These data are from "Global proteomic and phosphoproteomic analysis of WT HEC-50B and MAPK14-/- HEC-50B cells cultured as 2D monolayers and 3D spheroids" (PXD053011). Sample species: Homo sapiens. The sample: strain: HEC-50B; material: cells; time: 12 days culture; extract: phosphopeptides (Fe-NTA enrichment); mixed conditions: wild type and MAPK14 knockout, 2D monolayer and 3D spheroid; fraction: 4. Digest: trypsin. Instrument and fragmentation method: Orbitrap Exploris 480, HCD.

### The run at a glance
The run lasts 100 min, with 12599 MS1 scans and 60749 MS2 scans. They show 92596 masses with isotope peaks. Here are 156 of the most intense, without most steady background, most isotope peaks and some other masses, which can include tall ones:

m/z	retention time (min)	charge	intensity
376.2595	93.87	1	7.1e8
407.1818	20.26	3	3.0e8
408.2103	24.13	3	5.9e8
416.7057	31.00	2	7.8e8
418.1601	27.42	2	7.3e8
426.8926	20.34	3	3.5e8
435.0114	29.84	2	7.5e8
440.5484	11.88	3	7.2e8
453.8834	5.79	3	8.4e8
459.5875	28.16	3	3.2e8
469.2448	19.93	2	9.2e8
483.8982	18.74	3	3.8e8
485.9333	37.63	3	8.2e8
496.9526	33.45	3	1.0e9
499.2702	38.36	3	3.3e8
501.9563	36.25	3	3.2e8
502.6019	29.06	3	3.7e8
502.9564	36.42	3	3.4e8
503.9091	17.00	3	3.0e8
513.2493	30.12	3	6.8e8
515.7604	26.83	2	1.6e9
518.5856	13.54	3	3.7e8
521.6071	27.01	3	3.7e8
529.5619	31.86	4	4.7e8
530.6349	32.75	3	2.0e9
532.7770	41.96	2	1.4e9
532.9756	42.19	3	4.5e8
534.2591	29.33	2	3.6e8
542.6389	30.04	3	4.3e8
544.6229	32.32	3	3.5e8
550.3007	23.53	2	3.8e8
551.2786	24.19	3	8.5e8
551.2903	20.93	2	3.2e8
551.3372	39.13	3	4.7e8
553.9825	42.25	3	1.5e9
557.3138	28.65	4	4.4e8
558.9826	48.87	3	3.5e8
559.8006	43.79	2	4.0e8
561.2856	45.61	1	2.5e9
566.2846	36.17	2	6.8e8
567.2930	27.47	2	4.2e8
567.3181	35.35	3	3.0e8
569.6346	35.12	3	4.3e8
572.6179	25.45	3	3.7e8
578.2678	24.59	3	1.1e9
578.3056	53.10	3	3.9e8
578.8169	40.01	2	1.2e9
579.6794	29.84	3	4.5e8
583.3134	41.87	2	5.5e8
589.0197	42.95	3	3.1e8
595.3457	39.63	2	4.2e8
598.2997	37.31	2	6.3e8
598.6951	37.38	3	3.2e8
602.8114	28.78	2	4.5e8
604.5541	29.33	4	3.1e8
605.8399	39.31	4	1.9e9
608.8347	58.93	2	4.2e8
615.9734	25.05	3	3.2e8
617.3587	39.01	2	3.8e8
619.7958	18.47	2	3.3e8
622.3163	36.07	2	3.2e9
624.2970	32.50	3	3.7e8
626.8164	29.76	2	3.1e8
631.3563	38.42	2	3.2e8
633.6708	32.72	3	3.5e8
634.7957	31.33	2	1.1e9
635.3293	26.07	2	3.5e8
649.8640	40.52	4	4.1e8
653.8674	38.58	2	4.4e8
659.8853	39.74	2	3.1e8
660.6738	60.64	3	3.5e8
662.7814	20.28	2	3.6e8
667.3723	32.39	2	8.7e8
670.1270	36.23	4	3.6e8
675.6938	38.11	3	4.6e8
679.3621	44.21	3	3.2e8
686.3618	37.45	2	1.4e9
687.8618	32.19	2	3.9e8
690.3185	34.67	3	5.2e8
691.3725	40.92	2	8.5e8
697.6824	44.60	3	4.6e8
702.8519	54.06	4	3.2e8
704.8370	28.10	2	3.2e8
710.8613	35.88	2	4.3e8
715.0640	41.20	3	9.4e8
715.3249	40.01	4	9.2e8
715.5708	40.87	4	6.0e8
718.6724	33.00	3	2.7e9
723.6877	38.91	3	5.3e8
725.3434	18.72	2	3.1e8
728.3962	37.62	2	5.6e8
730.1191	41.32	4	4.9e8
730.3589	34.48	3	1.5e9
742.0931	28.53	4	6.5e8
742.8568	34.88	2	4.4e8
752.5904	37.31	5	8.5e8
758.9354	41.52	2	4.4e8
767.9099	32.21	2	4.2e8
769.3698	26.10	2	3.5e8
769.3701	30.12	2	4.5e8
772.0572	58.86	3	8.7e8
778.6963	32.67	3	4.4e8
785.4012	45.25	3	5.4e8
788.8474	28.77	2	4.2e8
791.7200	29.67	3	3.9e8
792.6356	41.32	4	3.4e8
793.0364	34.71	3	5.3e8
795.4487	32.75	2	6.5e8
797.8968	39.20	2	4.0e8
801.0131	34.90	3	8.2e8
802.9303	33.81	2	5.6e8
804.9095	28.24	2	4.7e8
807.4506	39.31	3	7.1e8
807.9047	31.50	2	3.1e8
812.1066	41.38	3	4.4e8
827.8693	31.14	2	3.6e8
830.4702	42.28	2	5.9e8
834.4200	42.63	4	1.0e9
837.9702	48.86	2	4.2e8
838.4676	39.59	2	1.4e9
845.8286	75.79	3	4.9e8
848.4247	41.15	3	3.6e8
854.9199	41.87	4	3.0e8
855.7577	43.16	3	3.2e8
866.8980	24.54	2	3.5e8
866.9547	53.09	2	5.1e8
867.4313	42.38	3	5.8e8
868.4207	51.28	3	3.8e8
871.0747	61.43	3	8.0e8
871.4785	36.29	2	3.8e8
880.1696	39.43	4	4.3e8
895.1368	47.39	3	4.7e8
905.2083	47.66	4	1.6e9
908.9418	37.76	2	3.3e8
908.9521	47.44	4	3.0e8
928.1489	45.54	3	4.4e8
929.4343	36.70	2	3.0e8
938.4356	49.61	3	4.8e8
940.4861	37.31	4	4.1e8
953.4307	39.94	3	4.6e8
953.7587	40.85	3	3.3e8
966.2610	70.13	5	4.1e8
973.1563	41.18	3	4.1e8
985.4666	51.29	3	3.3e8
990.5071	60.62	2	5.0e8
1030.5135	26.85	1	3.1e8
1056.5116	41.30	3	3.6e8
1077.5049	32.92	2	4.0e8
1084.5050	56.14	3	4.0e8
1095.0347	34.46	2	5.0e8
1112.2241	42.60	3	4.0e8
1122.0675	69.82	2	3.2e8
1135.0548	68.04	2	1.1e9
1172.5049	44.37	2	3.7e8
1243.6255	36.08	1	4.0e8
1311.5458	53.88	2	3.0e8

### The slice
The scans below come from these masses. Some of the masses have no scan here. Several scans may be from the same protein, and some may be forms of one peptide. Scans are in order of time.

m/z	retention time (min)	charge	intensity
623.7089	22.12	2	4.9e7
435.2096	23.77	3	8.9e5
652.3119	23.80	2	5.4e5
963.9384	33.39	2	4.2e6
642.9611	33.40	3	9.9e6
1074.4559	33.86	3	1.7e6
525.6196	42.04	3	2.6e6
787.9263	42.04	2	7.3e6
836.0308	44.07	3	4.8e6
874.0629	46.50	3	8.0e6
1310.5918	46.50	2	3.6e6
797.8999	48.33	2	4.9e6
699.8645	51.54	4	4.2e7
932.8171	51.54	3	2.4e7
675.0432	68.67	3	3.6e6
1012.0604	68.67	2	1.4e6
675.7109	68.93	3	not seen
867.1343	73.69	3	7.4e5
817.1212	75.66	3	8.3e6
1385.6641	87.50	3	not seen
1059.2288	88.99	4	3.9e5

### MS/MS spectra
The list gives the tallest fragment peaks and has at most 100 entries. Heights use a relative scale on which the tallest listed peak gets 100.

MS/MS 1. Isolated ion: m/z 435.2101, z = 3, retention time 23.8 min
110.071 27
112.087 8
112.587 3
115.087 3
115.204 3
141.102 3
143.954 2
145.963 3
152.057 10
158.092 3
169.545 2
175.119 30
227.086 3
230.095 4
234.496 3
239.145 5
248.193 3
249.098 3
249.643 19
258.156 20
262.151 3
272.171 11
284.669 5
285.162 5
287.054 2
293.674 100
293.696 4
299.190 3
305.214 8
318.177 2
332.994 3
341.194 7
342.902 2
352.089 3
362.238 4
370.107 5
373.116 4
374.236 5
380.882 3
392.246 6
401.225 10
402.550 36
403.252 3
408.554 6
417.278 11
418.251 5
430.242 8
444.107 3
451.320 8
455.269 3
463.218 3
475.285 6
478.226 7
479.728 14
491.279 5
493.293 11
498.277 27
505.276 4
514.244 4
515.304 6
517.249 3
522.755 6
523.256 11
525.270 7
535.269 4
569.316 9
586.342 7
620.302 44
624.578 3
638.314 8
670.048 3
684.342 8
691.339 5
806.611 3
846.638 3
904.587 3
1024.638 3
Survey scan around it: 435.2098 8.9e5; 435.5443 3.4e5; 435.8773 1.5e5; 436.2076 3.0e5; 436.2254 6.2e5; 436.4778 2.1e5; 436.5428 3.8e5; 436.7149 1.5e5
Candidates, best first:
* [TMTpro]-S[Phospho]MDAPSRR - confident, 99%
Annotation:
ion	m/z
y(1) +R	175.12
y(3) +SR	418.25
y(4) +P	515.30
y(4)^2	258.16
y(5) +A	586.34
y(5)^2	293.67
y(1)-17	158.09
y(3)-17	401.23
y(4)-17	498.28
y(4)-17^2	249.64
y(5)-17	569.32
y(5)-18^2	284.67
y(5)-17^2	285.16
y(6)-17	684.34
b(2)-98	505.28
b(3)-98	620.30
b(4)-98	691.34
p-98^3	402.55
PSR internal	341.19
immonium R-17	112.09
cleaved tag	305.21

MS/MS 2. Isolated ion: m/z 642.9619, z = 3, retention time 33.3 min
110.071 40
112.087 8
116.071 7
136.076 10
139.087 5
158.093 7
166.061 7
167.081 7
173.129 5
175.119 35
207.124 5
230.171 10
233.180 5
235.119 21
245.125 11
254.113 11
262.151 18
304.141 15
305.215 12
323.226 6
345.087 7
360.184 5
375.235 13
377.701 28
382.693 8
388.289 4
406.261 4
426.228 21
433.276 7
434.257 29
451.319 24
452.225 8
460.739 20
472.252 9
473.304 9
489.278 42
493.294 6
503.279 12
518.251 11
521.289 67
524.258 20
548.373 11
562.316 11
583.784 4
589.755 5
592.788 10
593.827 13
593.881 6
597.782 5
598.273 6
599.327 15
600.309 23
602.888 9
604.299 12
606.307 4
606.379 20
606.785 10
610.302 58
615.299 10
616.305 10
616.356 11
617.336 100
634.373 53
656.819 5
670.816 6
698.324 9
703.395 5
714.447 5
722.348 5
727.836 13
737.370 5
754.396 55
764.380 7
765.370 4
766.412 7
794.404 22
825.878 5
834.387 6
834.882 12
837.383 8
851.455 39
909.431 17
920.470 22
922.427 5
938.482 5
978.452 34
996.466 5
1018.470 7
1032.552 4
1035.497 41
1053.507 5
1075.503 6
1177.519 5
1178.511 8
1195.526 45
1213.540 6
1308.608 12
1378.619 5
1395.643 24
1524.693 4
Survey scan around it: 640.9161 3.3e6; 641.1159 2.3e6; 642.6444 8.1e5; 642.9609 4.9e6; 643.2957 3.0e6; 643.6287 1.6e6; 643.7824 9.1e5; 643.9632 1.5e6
Candidates, best first:
* [TMTpro]-ESLC[Carbamidomethyl]DS[Phospho]PHQNLSR - confident, 99%
Annotation:
ion	m/z
y(1) +R	175.12
y(2) +S	262.15
y(3) +L	375.24
y(4) +N	489.28
y(5) +Q	617.34
y(6) +H	754.40
y(6)^2	377.70
y(7) +P	851.46
y(7)^2	426.23
b(1) +[TMTpro]-E	434.26
b(2) +S	521.29
b(3) +L	634.37
b(4) +C[Carbamidomethyl]	794.40
b(5) +D	909.43
y(1)-17	158.09
y(2)-17	245.13
y(4)-17	472.25
y(5)-18	599.33
y(5)-17	600.31
y(6)-17	737.37
y(8)-98	920.47
y(8)-98^2	460.74
y(9)-98	1035.50
y(9)-98^2	518.25
y(10)-98	1195.53
y(10)-98^2	598.27
y(11)-98	1308.61
y(12)-98	1395.64
y(12)-98^2	698.32
b(2)-18	503.28
b(6)-98	978.45
b(7)-98	1075.50
b(8)-98^2	606.79
b(9)-98^2	670.82
b(10)-98^2	727.84
a(1)	406.26
a(2)	493.29
a(3)	606.38
a(4)	766.41
p-98^3	610.30
PH-28 internal	207.12
PH internal	235.12
immonium H	110.07
immonium R-17	112.09
cleaved tag	305.22

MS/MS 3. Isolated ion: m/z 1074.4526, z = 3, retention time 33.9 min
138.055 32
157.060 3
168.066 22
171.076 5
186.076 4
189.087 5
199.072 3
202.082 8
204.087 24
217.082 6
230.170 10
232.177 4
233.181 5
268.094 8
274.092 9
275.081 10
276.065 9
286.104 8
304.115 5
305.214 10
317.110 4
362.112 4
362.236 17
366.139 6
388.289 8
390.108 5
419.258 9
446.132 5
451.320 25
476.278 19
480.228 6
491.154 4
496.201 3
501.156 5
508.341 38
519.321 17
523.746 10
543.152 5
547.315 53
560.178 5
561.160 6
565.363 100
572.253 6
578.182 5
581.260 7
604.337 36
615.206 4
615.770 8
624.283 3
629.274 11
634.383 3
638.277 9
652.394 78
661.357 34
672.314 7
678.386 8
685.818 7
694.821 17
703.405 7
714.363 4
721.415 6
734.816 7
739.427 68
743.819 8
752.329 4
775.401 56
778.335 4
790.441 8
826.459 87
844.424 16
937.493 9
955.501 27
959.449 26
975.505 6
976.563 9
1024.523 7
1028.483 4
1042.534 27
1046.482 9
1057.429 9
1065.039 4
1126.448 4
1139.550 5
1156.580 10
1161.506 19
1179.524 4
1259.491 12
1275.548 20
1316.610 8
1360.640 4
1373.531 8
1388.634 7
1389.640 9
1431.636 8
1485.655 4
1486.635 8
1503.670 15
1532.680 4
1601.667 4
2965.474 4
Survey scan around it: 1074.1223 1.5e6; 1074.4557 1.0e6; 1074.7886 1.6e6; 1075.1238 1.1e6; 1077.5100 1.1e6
Candidates, best first:
* [TMTpro]-GGGAGGNS[Phospho]DSDNLDSTDC[Carbamidomethyl]NSESSSGGK[TMTpro] at M+1 - confident, 99%
Annotation:
ion	m/z
y(1) +K[TMTpro]	451.32
y(2) +G	508.34
y(3) +G	565.36
y(4) +S	652.39
y(5) +S	739.43
y(6) +S	826.46
y(7) +E	955.50
y(8) +S	1042.53
y(9) +N	1156.58
y(10) +C[Carbamidomethyl]	1316.61
y(11) +D	1431.64
y(12) +T	1532.68
b(1) +[TMTpro]-G	362.24
b(2) +G	419.26
b(3) +G	476.28
b(4) +A	547.32
b(5) +G	604.34
b(6) +G	661.36
b(7) +N	775.40
b(9) +S[Phospho]D	1057.43
b(11) +SD	1259.49
b(12) +N	1373.53
y(4)-18	634.38
y(5)-18	721.42
y(7)-18	937.49
y(8)-18	1024.52
y(9)-17	1139.55
b(8)-98	844.42
b(9)-98	959.45
b(10)-98	1046.48
b(10)-18	1126.45
b(11)-98	1161.51
b(12)-98	1275.55
b(13)-98	1388.63
b(14)-98	1503.67
a(4)	519.32
ST-18 internal	171.08
ST internal	189.09
TD-18 internal	199.07
NS internal	202.08
TD internal	217.08
C[Carbamidomethyl]N internal	275.08
DC[Carbamidomethyl] internal	276.07
DST-18 internal	286.10
DST internal	304.12
SDN internal	317.11
C[Carbamidomethyl]NS internal	362.11
DC[Carbamidomethyl]N internal	390.11
TDC[Carbamidomethyl]N internal	491.15
cleaved tag	305.21
b(13)-98 isotope	1389.64

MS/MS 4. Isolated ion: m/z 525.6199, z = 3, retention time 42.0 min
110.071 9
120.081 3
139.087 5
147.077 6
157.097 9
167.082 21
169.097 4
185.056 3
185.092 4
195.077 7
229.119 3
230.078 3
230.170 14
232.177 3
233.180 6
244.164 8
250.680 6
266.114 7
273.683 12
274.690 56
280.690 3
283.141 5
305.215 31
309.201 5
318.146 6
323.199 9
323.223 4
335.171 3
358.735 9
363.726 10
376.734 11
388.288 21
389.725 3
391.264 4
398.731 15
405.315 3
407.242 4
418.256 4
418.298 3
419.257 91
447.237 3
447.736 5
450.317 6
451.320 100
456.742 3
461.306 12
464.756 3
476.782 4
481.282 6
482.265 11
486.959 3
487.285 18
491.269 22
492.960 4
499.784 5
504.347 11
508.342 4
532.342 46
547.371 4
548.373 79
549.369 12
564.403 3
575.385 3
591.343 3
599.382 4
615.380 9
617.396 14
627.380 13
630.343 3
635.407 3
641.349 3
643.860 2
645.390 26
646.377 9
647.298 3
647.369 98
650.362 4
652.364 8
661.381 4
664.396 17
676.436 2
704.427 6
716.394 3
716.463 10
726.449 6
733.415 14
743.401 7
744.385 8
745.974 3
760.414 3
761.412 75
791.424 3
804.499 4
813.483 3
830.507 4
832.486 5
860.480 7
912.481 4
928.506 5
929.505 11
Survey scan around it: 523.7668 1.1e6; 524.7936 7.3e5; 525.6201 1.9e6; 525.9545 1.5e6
Candidates, best first:
* [TMTpro]-NLDNVS[Phospho]PK[TMTpro] - confident, 99%
Annotation:
ion	m/z
y(1) +K[TMTpro]	451.32
y(2) +P	548.37
y(2)^2	274.69
b(1) +[TMTpro]-N	419.26
b(2) +L	532.34
b(3) +D	647.37
b(4) +N	761.41
b(5) +V	860.48
y(3)-98	617.40
y(3)-98^2	309.20
y(4)-98	716.46
y(4)-98^2	358.74
y(5)-98	830.51
b(3)-17	630.34
b(4)-18	743.40
b(4)-17	744.39
b(6)-98	929.51
a(1)	391.26
a(2)	504.35
a(4)	733.42
a(5)	832.49
p-98^3	492.96
LD internal	229.12
DN internal	230.08
cleaved tag	305.22

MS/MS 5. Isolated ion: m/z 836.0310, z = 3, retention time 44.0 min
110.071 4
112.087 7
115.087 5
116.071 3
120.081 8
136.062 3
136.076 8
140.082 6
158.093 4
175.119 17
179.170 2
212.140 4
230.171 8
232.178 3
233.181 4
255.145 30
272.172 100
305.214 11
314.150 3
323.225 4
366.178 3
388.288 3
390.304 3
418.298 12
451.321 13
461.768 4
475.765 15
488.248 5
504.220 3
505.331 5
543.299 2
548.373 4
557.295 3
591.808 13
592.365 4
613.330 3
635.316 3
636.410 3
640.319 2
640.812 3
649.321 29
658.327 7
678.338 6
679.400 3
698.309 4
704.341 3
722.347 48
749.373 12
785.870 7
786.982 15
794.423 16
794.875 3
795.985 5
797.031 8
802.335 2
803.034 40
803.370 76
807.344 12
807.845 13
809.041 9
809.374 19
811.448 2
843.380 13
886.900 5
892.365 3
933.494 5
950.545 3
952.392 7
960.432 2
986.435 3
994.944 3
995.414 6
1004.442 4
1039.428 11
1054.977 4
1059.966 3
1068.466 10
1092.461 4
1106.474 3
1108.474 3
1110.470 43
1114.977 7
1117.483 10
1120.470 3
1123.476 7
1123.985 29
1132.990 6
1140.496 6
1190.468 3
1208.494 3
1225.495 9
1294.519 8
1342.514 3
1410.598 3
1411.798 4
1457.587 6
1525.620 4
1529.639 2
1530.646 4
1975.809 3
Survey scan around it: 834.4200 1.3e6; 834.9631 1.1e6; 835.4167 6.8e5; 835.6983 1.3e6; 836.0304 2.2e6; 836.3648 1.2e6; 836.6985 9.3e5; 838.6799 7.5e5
Candidates, best first:
* [TMTpro]-LSSSDRYS[Phospho]DASDDSFSEPR at M+1 - confident, 99%
Annotation:
ion	m/z
y(1) +R	175.12
y(2) +P	272.17
y(4) +SE	488.25
y(5) +F	635.32
y(6) +S	722.35
y(8) +DD	952.39
y(9) +S	1039.43
y(10) +A	1110.47
y(11) +D	1225.50
b(1) +[TMTpro]-L	418.30
b(2) +S	505.33
b(3) +S	592.37
b(4) +S	679.40
b(5) +D	794.42
b(6)^2 +R	475.77
b(7)^2 +Y	557.30
b(9)^2 +S[Phospho]D	698.31
b(13)^2	892.37
y(1)-17	158.09
y(2)-17	255.15
y(6)-18	704.34
y(10)-18	1092.46
y(12)-98	1294.52
y(13)-98	1457.59
y(14)-98^2	807.34
y(18)-98^2	995.41
b(6)-17	933.49
b(8)-98^2	591.81
b(9)-98^2	649.32
b(12)-98^2	785.87
b(13)-98^2	843.38
b(14)-98^2	886.90
b(15)-98^2	960.43
b(17)-98^2	1068.47
a(1)	390.30
p-98^3	803.03
immonium R-17	112.09
immonium F	120.08
immonium Y	136.08
cleaved tag	305.21
p-98^3 isotope	803.37
y(14)-98^2 isotope	807.85

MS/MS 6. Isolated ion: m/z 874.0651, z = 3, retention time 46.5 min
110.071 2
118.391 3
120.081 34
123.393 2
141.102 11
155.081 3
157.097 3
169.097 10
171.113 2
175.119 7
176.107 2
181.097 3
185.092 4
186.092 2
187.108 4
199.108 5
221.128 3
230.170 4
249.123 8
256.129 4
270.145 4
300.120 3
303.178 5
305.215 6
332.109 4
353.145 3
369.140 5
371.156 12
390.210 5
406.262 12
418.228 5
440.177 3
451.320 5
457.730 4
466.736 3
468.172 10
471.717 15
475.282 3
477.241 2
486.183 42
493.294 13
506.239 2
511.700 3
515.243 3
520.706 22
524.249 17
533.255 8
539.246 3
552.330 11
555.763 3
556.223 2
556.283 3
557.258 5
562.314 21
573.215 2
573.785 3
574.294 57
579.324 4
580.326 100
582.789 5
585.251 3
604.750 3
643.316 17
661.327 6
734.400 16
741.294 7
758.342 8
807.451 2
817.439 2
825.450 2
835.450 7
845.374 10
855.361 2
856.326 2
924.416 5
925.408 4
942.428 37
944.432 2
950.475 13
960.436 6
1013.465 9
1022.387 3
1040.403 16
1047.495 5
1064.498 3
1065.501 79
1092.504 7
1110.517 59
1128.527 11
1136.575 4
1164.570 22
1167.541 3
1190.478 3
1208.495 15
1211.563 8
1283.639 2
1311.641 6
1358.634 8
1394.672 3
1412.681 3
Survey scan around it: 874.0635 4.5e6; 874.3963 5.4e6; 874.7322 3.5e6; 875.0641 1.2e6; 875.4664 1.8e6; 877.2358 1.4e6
Candidates, best first:
* [TMTpro]-TSSPGTDDVFTPAPSDS[Phospho]PSSQR - confident, 99%
Annotation:
ion	m/z
y(1) +R	175.12
y(2) +Q	303.18
y(3) +S	390.21
y(4) +S	477.24
y(5) +P	574.29
y(6) +S[Phospho]	741.29
y(7) +D	856.33
y(9) +PS	1040.40
y(9)^2	520.71
y(10)^2 +A	556.22
y(11) +P	1208.50
y(11)^2	604.75
b(1) +[TMTpro]-T	406.26
b(2) +S	493.29
b(3) +S	580.33
b(5) +PG	734.40
b(6) +T	835.45
b(7) +D	950.48
b(8) +D	1065.50
b(9) +V	1164.57
b(10) +F	1311.64
b(11) +T	1412.68
y(5)-18	556.28
y(6)-98	643.32
y(7)-98	758.34
y(8)-98	845.37
y(9)-98	942.43
y(9)-18	1022.39
y(9)-98^2	471.72
y(9)-18^2	511.70
y(10)-98	1013.47
y(11)-98	1110.52
y(11)-18	1190.48
y(11)-98^2	555.76
y(12)-98	1211.56
y(13)-98	1358.63
b(2)-18	475.28
b(3)-18	562.31
b(6)-18	817.44
b(8)-18	1047.50
b(11)-18	1394.67
a(3)	552.33
a(6)	807.45
a(9)	1136.58
a(10)	1283.64
PA-28 internal	141.10
PG internal	155.08
SP-28 internal	157.10
PA internal	169.10
TP-28 internal	171.11
TP-18 internal	181.10
SP internal	185.09
TP internal	199.11
FT-28 internal	221.13
FT internal	249.12
PGT internal	256.13
TPA internal	270.15
PSD internal	300.12
TDD internal	332.11
PGTD internal	371.16
PGTDD internal	486.18
PGTDDV internal	585.25
immonium F	120.08
cleaved tag	305.22

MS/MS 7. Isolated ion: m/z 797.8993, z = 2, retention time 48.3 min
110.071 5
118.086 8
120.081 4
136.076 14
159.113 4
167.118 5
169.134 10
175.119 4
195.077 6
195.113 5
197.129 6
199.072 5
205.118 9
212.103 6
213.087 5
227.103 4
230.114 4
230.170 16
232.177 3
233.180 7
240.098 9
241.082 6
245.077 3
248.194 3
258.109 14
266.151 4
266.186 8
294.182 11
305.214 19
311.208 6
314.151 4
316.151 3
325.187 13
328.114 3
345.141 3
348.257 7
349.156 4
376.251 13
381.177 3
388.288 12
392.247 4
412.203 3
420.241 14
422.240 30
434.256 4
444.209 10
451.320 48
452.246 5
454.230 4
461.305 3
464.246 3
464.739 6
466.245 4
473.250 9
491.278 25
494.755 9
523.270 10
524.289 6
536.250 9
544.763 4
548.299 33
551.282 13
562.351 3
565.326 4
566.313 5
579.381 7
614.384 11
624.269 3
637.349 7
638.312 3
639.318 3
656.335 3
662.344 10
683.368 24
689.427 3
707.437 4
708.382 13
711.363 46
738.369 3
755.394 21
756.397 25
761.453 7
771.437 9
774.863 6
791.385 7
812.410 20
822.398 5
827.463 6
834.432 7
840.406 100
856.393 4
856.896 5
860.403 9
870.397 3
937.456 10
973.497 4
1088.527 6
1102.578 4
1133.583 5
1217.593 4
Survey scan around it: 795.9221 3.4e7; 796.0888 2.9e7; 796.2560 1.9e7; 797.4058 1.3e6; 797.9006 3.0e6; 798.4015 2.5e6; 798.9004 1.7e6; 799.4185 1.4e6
Candidates, best first:
* [TMTpro]-ADGYEPPVQESV - confident, 99%
Annotation:
ion	m/z
y(1) +V	118.09
y(2) +S	205.12
y(7)	755.39
b(1) +[TMTpro]-A	376.25
b(2) +D	491.28
b(3) +G	548.30
b(4) +Y	711.36
b(5) +E	840.41
b(6) +P	937.46
b(8) +PV	1133.58
y(3)-18	316.15
y(4)-18	444.21
y(7)-17	738.37
b(5)-18	822.40
a(1)	348.26
a(4)	683.37
a(5)	812.41
PPV internal	294.18
PVQ internal	325.19
QES internal	345.14
PPVQ internal	422.24
PVQE internal	454.23
PPVQE internal	551.28
PPVQES internal	638.31
immonium Y	136.08
cleaved tag	305.21

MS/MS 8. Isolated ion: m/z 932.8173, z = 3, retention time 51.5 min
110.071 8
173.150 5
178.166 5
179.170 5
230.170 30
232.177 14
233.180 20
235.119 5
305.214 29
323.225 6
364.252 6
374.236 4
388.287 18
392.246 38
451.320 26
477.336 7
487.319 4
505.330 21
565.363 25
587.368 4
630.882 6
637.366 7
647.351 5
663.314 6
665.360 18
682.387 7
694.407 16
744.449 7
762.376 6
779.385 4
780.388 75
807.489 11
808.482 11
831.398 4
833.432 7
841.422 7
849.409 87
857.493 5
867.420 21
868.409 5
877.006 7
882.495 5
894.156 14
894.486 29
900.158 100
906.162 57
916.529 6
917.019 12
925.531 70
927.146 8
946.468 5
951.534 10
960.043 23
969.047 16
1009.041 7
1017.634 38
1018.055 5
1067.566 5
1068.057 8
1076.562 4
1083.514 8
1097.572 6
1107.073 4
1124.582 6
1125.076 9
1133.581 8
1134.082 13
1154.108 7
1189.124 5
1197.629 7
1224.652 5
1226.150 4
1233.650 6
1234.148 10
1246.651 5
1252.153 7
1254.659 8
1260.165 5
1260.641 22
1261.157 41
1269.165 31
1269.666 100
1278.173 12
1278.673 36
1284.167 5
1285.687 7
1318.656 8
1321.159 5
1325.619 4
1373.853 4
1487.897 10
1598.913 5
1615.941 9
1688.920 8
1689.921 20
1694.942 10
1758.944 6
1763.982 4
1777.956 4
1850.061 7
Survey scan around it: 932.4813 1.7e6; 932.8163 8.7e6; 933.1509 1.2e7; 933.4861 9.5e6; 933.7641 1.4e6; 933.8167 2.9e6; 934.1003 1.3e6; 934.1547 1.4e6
Candidates, best first:
* [TMTpro]-SLC[Carbamidomethyl]DS[Phospho]PHQNLSRPLLENK[TMTpro] - confident, 99%
Annotation:
ion	m/z
y(1) +K[TMTpro]	451.32
y(2) +N	565.36
y(3) +E	694.41
y(4) +L	807.49
y(6) +PL	1017.63
y(7)^2 +R	587.37
y(8)^2 +S	630.88
y(9) +L	1373.85
y(10) +N	1487.90
y(10)^2	744.45
y(11) +Q	1615.94
y(11)^2	808.48
y(12)^2 +H	877.01
y(13) +P	1850.06
y(13)^2	925.53
y(14)^2 +S[Phospho]	1009.04
b(1) +[TMTpro]-S	392.25
b(2) +L	505.33
b(3) +C[Carbamidomethyl]	665.36
b(4) +D	780.39
y(11)-17	1598.91
y(13)-18^2	916.53
y(13)-17^2	917.02
y(14)-98^2	960.04
y(16)-98^2	1097.57
y(17)-98^2	1154.11
b(2)-18	487.32
b(3)-18	647.35
b(4)-18	762.38
b(5)-98	849.41
b(6)-98	946.47
b(7)-98	1083.51
b(9)-98	1325.62
b(9)-98^2	663.31
b(12)-98^2	841.42
b(16)-98^2	1067.57
b(17)-98^2	1124.58
a(1)	364.25
a(2)	477.34
a(3)	637.37
p-98^3	900.16
p-17^3	927.15
PH internal	235.12
immonium H	110.07
cleaved tag	305.21
b(17)-98^2 isotope	1125.08

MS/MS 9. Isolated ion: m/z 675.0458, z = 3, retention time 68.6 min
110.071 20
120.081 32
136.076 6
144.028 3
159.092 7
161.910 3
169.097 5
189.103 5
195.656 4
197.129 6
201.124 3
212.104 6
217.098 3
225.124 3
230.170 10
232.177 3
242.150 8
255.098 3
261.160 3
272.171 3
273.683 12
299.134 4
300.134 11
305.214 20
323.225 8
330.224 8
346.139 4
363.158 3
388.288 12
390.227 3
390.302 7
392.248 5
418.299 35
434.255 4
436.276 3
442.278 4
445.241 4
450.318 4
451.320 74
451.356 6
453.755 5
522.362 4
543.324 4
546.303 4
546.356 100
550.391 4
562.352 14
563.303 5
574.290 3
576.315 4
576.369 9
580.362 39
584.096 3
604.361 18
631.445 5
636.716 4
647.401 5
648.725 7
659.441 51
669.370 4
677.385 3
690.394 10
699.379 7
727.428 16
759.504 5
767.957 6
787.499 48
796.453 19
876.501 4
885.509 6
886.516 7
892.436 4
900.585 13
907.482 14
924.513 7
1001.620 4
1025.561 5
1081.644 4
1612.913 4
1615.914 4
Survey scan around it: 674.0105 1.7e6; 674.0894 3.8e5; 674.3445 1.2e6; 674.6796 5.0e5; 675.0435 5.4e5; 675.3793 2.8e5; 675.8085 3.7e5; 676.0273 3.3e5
Candidates, best first:
* [TMTpro]-IQIQLTQS[Phospho]FEK[TMTpro] - confident, 99%
Annotation:
ion	m/z
y(1) +K[TMTpro]	451.32
y(2) +E	580.36
y(3) +F	727.43
b(1) +[TMTpro]-I	418.30
b(2) +Q	546.36
b(3) +I	659.44
b(4) +Q	787.50
b(5) +L	900.59
y(2)-18	562.35
y(4)-98	796.45
y(5)-98	924.51
y(6)-98	1025.56
y(9)-98^2	690.39
a(1)	390.30
a(3)	631.45
a(4)	759.50
p-17^3	669.37
QI internal	242.15
immonium F	120.08
cleaved tag	305.21

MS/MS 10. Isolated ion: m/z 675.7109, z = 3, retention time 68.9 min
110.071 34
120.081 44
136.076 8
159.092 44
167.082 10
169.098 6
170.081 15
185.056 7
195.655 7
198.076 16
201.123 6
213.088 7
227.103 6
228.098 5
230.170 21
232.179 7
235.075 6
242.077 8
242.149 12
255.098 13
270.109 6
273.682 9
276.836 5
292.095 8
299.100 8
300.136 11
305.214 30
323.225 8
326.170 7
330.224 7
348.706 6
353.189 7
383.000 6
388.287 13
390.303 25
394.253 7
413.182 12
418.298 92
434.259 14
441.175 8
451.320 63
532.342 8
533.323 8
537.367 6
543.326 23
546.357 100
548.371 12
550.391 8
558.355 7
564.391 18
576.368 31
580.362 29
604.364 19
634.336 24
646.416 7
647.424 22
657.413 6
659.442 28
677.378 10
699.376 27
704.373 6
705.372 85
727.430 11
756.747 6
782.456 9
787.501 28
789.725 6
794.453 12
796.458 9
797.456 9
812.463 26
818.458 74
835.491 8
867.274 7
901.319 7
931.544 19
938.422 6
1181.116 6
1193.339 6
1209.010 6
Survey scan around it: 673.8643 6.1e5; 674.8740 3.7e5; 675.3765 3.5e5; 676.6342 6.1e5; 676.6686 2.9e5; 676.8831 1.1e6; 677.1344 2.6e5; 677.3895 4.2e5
Candidates, best first:
* [TMTpro]-IQIQLTQS[Phospho]FEK[TMTpro] at M+2 - leaning, 70%
* [TMTpro]-IQIQLT[Phospho]QSFEK[TMTpro] at M+2 - doubtful, 20%
Annotation, assuming the first:
ion	m/z
y(1) +K[TMTpro]	451.32
y(2) +E	580.36
y(3) +F	727.43
b(1) +[TMTpro]-I	418.30
b(2) +Q	546.36
b(3) +I	659.44
b(4) +Q	787.50
y(4)-98	796.46
a(1)	390.30
immonium F	120.08
cleaved tag	305.21
y(4)-98 isotope	797.46

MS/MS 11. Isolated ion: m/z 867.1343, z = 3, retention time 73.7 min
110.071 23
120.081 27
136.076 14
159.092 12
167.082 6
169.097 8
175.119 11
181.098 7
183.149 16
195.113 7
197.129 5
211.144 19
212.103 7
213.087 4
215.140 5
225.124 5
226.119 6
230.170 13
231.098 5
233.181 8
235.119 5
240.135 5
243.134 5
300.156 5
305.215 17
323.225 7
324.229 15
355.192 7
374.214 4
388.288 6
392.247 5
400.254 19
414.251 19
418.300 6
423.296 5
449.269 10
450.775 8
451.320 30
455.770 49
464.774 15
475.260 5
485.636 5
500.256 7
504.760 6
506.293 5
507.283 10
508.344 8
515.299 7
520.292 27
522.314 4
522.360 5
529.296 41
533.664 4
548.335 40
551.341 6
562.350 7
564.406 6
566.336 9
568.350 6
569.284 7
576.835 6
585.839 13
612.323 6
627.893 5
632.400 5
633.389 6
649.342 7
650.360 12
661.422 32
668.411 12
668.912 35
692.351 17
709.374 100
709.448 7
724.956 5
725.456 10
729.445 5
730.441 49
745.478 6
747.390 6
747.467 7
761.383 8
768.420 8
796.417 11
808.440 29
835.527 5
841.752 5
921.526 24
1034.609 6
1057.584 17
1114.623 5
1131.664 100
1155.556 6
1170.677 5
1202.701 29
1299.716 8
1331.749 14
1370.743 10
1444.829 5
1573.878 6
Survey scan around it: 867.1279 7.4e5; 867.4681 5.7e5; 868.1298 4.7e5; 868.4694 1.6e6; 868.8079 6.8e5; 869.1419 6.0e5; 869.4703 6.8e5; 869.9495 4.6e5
Candidates, best first:
* [TMTpro]-GSVIS[Phospho]PTELEAPILVPHTAQR - confident, 98%
Annotation:
ion	m/z
y(1) +R	175.12
y(3) +AQ	374.21
y(4) +T	475.26
y(5) +H	612.32
y(6) +P	709.37
y(6)^2	355.19
y(7) +V	808.44
y(8) +L	921.53
y(9) +I	1034.61
y(10) +P	1131.66
y(10)^2	566.34
y(11) +A	1202.70
y(12) +E	1331.75
y(13) +L	1444.83
y(14) +E	1573.88
b(2) +[TMTpro]-GS	449.27
b(3) +V	548.34
b(4) +I	661.42
b(8)	1155.56
y(6)-17	692.35
b(5)-98	730.44
b(8)-98	1057.58
b(9)-98	1170.68
b(10)-98	1299.72
b(11)-98	1370.74
AP internal	169.10
PI-28 internal	183.15
VP internal	197.13
PI internal	211.14
TE-18 internal	213.09
EL-28 internal	215.14
EL-18 internal	225.12
TE internal	231.10
PH internal	235.12
EL internal	243.13
PIL internal	324.23
PILV internal	423.30
immonium H	110.07
cleaved tag	305.22

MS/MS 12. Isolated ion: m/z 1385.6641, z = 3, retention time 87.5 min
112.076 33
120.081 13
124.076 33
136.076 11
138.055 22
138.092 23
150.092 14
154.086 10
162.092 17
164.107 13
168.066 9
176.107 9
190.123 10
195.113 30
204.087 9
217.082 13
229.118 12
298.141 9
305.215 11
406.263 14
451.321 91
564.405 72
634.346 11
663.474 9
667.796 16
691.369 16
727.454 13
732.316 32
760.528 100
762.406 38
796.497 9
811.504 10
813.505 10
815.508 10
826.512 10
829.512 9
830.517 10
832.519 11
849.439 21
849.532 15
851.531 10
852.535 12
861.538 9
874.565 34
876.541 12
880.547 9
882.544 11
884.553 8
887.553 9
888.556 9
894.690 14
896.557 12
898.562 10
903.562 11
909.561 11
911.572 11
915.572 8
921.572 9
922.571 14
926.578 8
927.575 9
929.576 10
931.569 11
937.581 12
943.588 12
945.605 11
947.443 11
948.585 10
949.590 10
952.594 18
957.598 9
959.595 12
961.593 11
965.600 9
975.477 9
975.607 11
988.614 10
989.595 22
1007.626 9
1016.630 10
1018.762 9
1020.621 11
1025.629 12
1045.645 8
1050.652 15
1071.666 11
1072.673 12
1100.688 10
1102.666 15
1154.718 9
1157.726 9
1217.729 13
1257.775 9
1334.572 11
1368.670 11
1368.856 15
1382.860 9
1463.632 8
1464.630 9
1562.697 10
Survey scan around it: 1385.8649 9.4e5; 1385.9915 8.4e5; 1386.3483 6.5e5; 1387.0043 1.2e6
Candidates, best first:
* [TMTpro]-TGGGGGASGS[Phospho]DEDEVSEVESFILDQEDLDNPVLK[TMTpro] at M+1 - fairly confident, 85%
Annotation:
ion	m/z
y(1) +K[TMTpro]	451.32
y(2) +L	564.41
y(3) +V	663.47
y(4) +P	760.53
y(5) +N	874.57
y(6) +D	989.60
y(7) +L	1102.67
b(1) +[TMTpro]-T	406.26
b(5)	634.35
b(6) +G	691.37
b(7) +A	762.41
b(8) +S	849.44
b(10)-98	975.48
b(13)-98	1334.57
b(14)-98	1463.63
b(15)-98	1562.70
immonium F	120.08
cleaved tag	305.22
b(14)-98 isotope	1464.63

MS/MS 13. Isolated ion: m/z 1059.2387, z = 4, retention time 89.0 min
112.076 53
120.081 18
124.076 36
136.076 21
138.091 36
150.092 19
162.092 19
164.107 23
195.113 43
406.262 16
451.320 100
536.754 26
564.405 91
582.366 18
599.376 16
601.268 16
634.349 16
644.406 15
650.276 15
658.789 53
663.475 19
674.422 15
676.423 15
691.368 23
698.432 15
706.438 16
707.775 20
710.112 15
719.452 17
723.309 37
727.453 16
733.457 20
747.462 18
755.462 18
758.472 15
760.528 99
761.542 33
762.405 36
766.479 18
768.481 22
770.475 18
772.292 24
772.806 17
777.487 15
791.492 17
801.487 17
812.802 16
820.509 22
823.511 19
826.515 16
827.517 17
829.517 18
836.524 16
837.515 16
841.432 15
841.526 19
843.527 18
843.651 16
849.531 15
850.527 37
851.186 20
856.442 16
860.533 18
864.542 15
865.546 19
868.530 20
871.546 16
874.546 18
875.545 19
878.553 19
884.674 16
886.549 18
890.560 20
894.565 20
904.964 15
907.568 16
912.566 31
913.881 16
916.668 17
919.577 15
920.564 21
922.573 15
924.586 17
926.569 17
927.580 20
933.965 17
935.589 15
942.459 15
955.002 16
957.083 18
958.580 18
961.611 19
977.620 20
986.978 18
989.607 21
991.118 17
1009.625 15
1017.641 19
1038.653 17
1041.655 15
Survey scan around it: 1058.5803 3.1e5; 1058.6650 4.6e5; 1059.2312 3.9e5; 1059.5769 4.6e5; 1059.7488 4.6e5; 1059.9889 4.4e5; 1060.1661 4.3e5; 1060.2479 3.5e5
Candidates, best first:
* [TMTpro]-TGGGGGAS[Phospho]GS[Phospho]DEDEVSEVESFILDQEDLDNPVLK[TMTpro] - leaning, 65%
* [TMTpro]-TGGGGGAS[Phospho]GSDEDEVS[Phospho]EVESFILDQEDLDNPVLK[TMTpro] - doubtful, 10%
* [TMTpro]-TGGGGGASGS[Phospho]DEDEVS[Phospho]EVESFILDQEDLDNPVLK[TMTpro] - doubtful, 5%
* [TMTpro]-TGGGGGAS[Phospho]GSDEDEVSEVES[Phospho]FILDQEDLDNPVLK[TMTpro] - doubtful, 5%
Annotation, assuming the first:
ion	m/z
y(1) +K[TMTpro]	451.32
y(2) +L	564.41
y(3) +V	663.48
y(4) +P	760.53
y(6) +DN	989.61
b(1) +[TMTpro]-T	406.26
b(5)	634.35
b(6) +G	691.37
b(7) +A	762.41
immonium F	120.08

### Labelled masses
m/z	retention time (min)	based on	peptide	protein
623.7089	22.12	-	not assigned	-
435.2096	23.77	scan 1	[TMTpro]-S[Phospho]MDAPSRR	U2SURP
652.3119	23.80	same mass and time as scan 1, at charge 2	[TMTpro]-S[Phospho]MDAPSRR	U2SURP
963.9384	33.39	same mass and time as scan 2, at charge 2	[TMTpro]-ESLC[Carbamidomethyl]DS[Phospho]PHQNLSR	U2SURP
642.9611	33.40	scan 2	[TMTpro]-ESLC[Carbamidomethyl]DS[Phospho]PHQNLSR	U2SURP
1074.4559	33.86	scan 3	[TMTpro]-GGGAGGNS[Phospho]DSDNLDSTDC[Carbamidomethyl]NSESSSGGK[TMTpro] at M+1	ANKHD1
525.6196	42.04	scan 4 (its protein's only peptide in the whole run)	[TMTpro]-NLDNVS[Phospho]PK[TMTpro]	ADARB1 (rests on one peptide)
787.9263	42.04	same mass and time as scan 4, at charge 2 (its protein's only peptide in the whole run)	[TMTpro]-NLDNVS[Phospho]PK[TMTpro]	ADARB1 (rests on one peptide)
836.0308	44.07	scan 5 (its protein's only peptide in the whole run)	[TMTpro]-LSSSDRYS[Phospho]DASDDSFSEPR at M+1	CTPS2 (rests on one peptide)
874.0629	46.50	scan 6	[TMTpro]-TSSPGTDDVFTPAPSDS[Phospho]PSSQR	SLC9A1
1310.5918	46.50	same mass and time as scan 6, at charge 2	[TMTpro]-TSSPGTDDVFTPAPSDS[Phospho]PSSQR	SLC9A1
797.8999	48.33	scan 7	[TMTpro]-ADGYEPPVQESV	RPS3A
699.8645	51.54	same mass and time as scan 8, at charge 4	[TMTpro]-SLC[Carbamidomethyl]DS[Phospho]PHQNLSRPLLENK[TMTpro]	U2SURP
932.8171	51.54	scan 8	[TMTpro]-SLC[Carbamidomethyl]DS[Phospho]PHQNLSRPLLENK[TMTpro]	U2SURP
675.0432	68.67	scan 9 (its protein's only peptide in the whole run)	[TMTpro]-IQIQLTQS[Phospho]FEK[TMTpro]	R3HDM1 (rests on one peptide)
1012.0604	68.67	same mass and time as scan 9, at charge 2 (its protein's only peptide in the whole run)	[TMTpro]-IQIQLTQS[Phospho]FEK[TMTpro]	R3HDM1 (rests on one peptide)
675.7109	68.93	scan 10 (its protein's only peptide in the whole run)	[TMTpro]-IQIQLTQS[Phospho]FEK[TMTpro] at M+2 (site uncertain)	R3HDM1 (rests on one peptide)
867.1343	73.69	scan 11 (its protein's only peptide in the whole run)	[TMTpro]-GSVIS[Phospho]PTELEAPILVPHTAQR	VPS52 (rests on one peptide)
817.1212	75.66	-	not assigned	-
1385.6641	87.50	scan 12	[TMTpro]-TGGGGGASGS[Phospho]DEDEVSEVESFILDQEDLDNPVLK[TMTpro] at M+1	ANKHD1
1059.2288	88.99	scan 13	[TMTpro]-TGGGGGAS[Phospho]GS[Phospho]DEDEVSEVESFILDQEDLDNPVLK[TMTpro] (site uncertain)	ANKHD1

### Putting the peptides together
- Scans 1, 2 and 8: 3 peptides of U2 snRNP-associated SURP motif-containing protein (U2SURP, O15042). These scans cover residues 62-80 and 244-251 of its 1029 residues.
- Scans 3, 12 and 13: 2 peptides of Ankyrin repeat and KH domain-containing protein 1 (ANKHD1, Q8IWZ3). These scans cover residues 86-119 and 1584-1610 of its 2542 residues.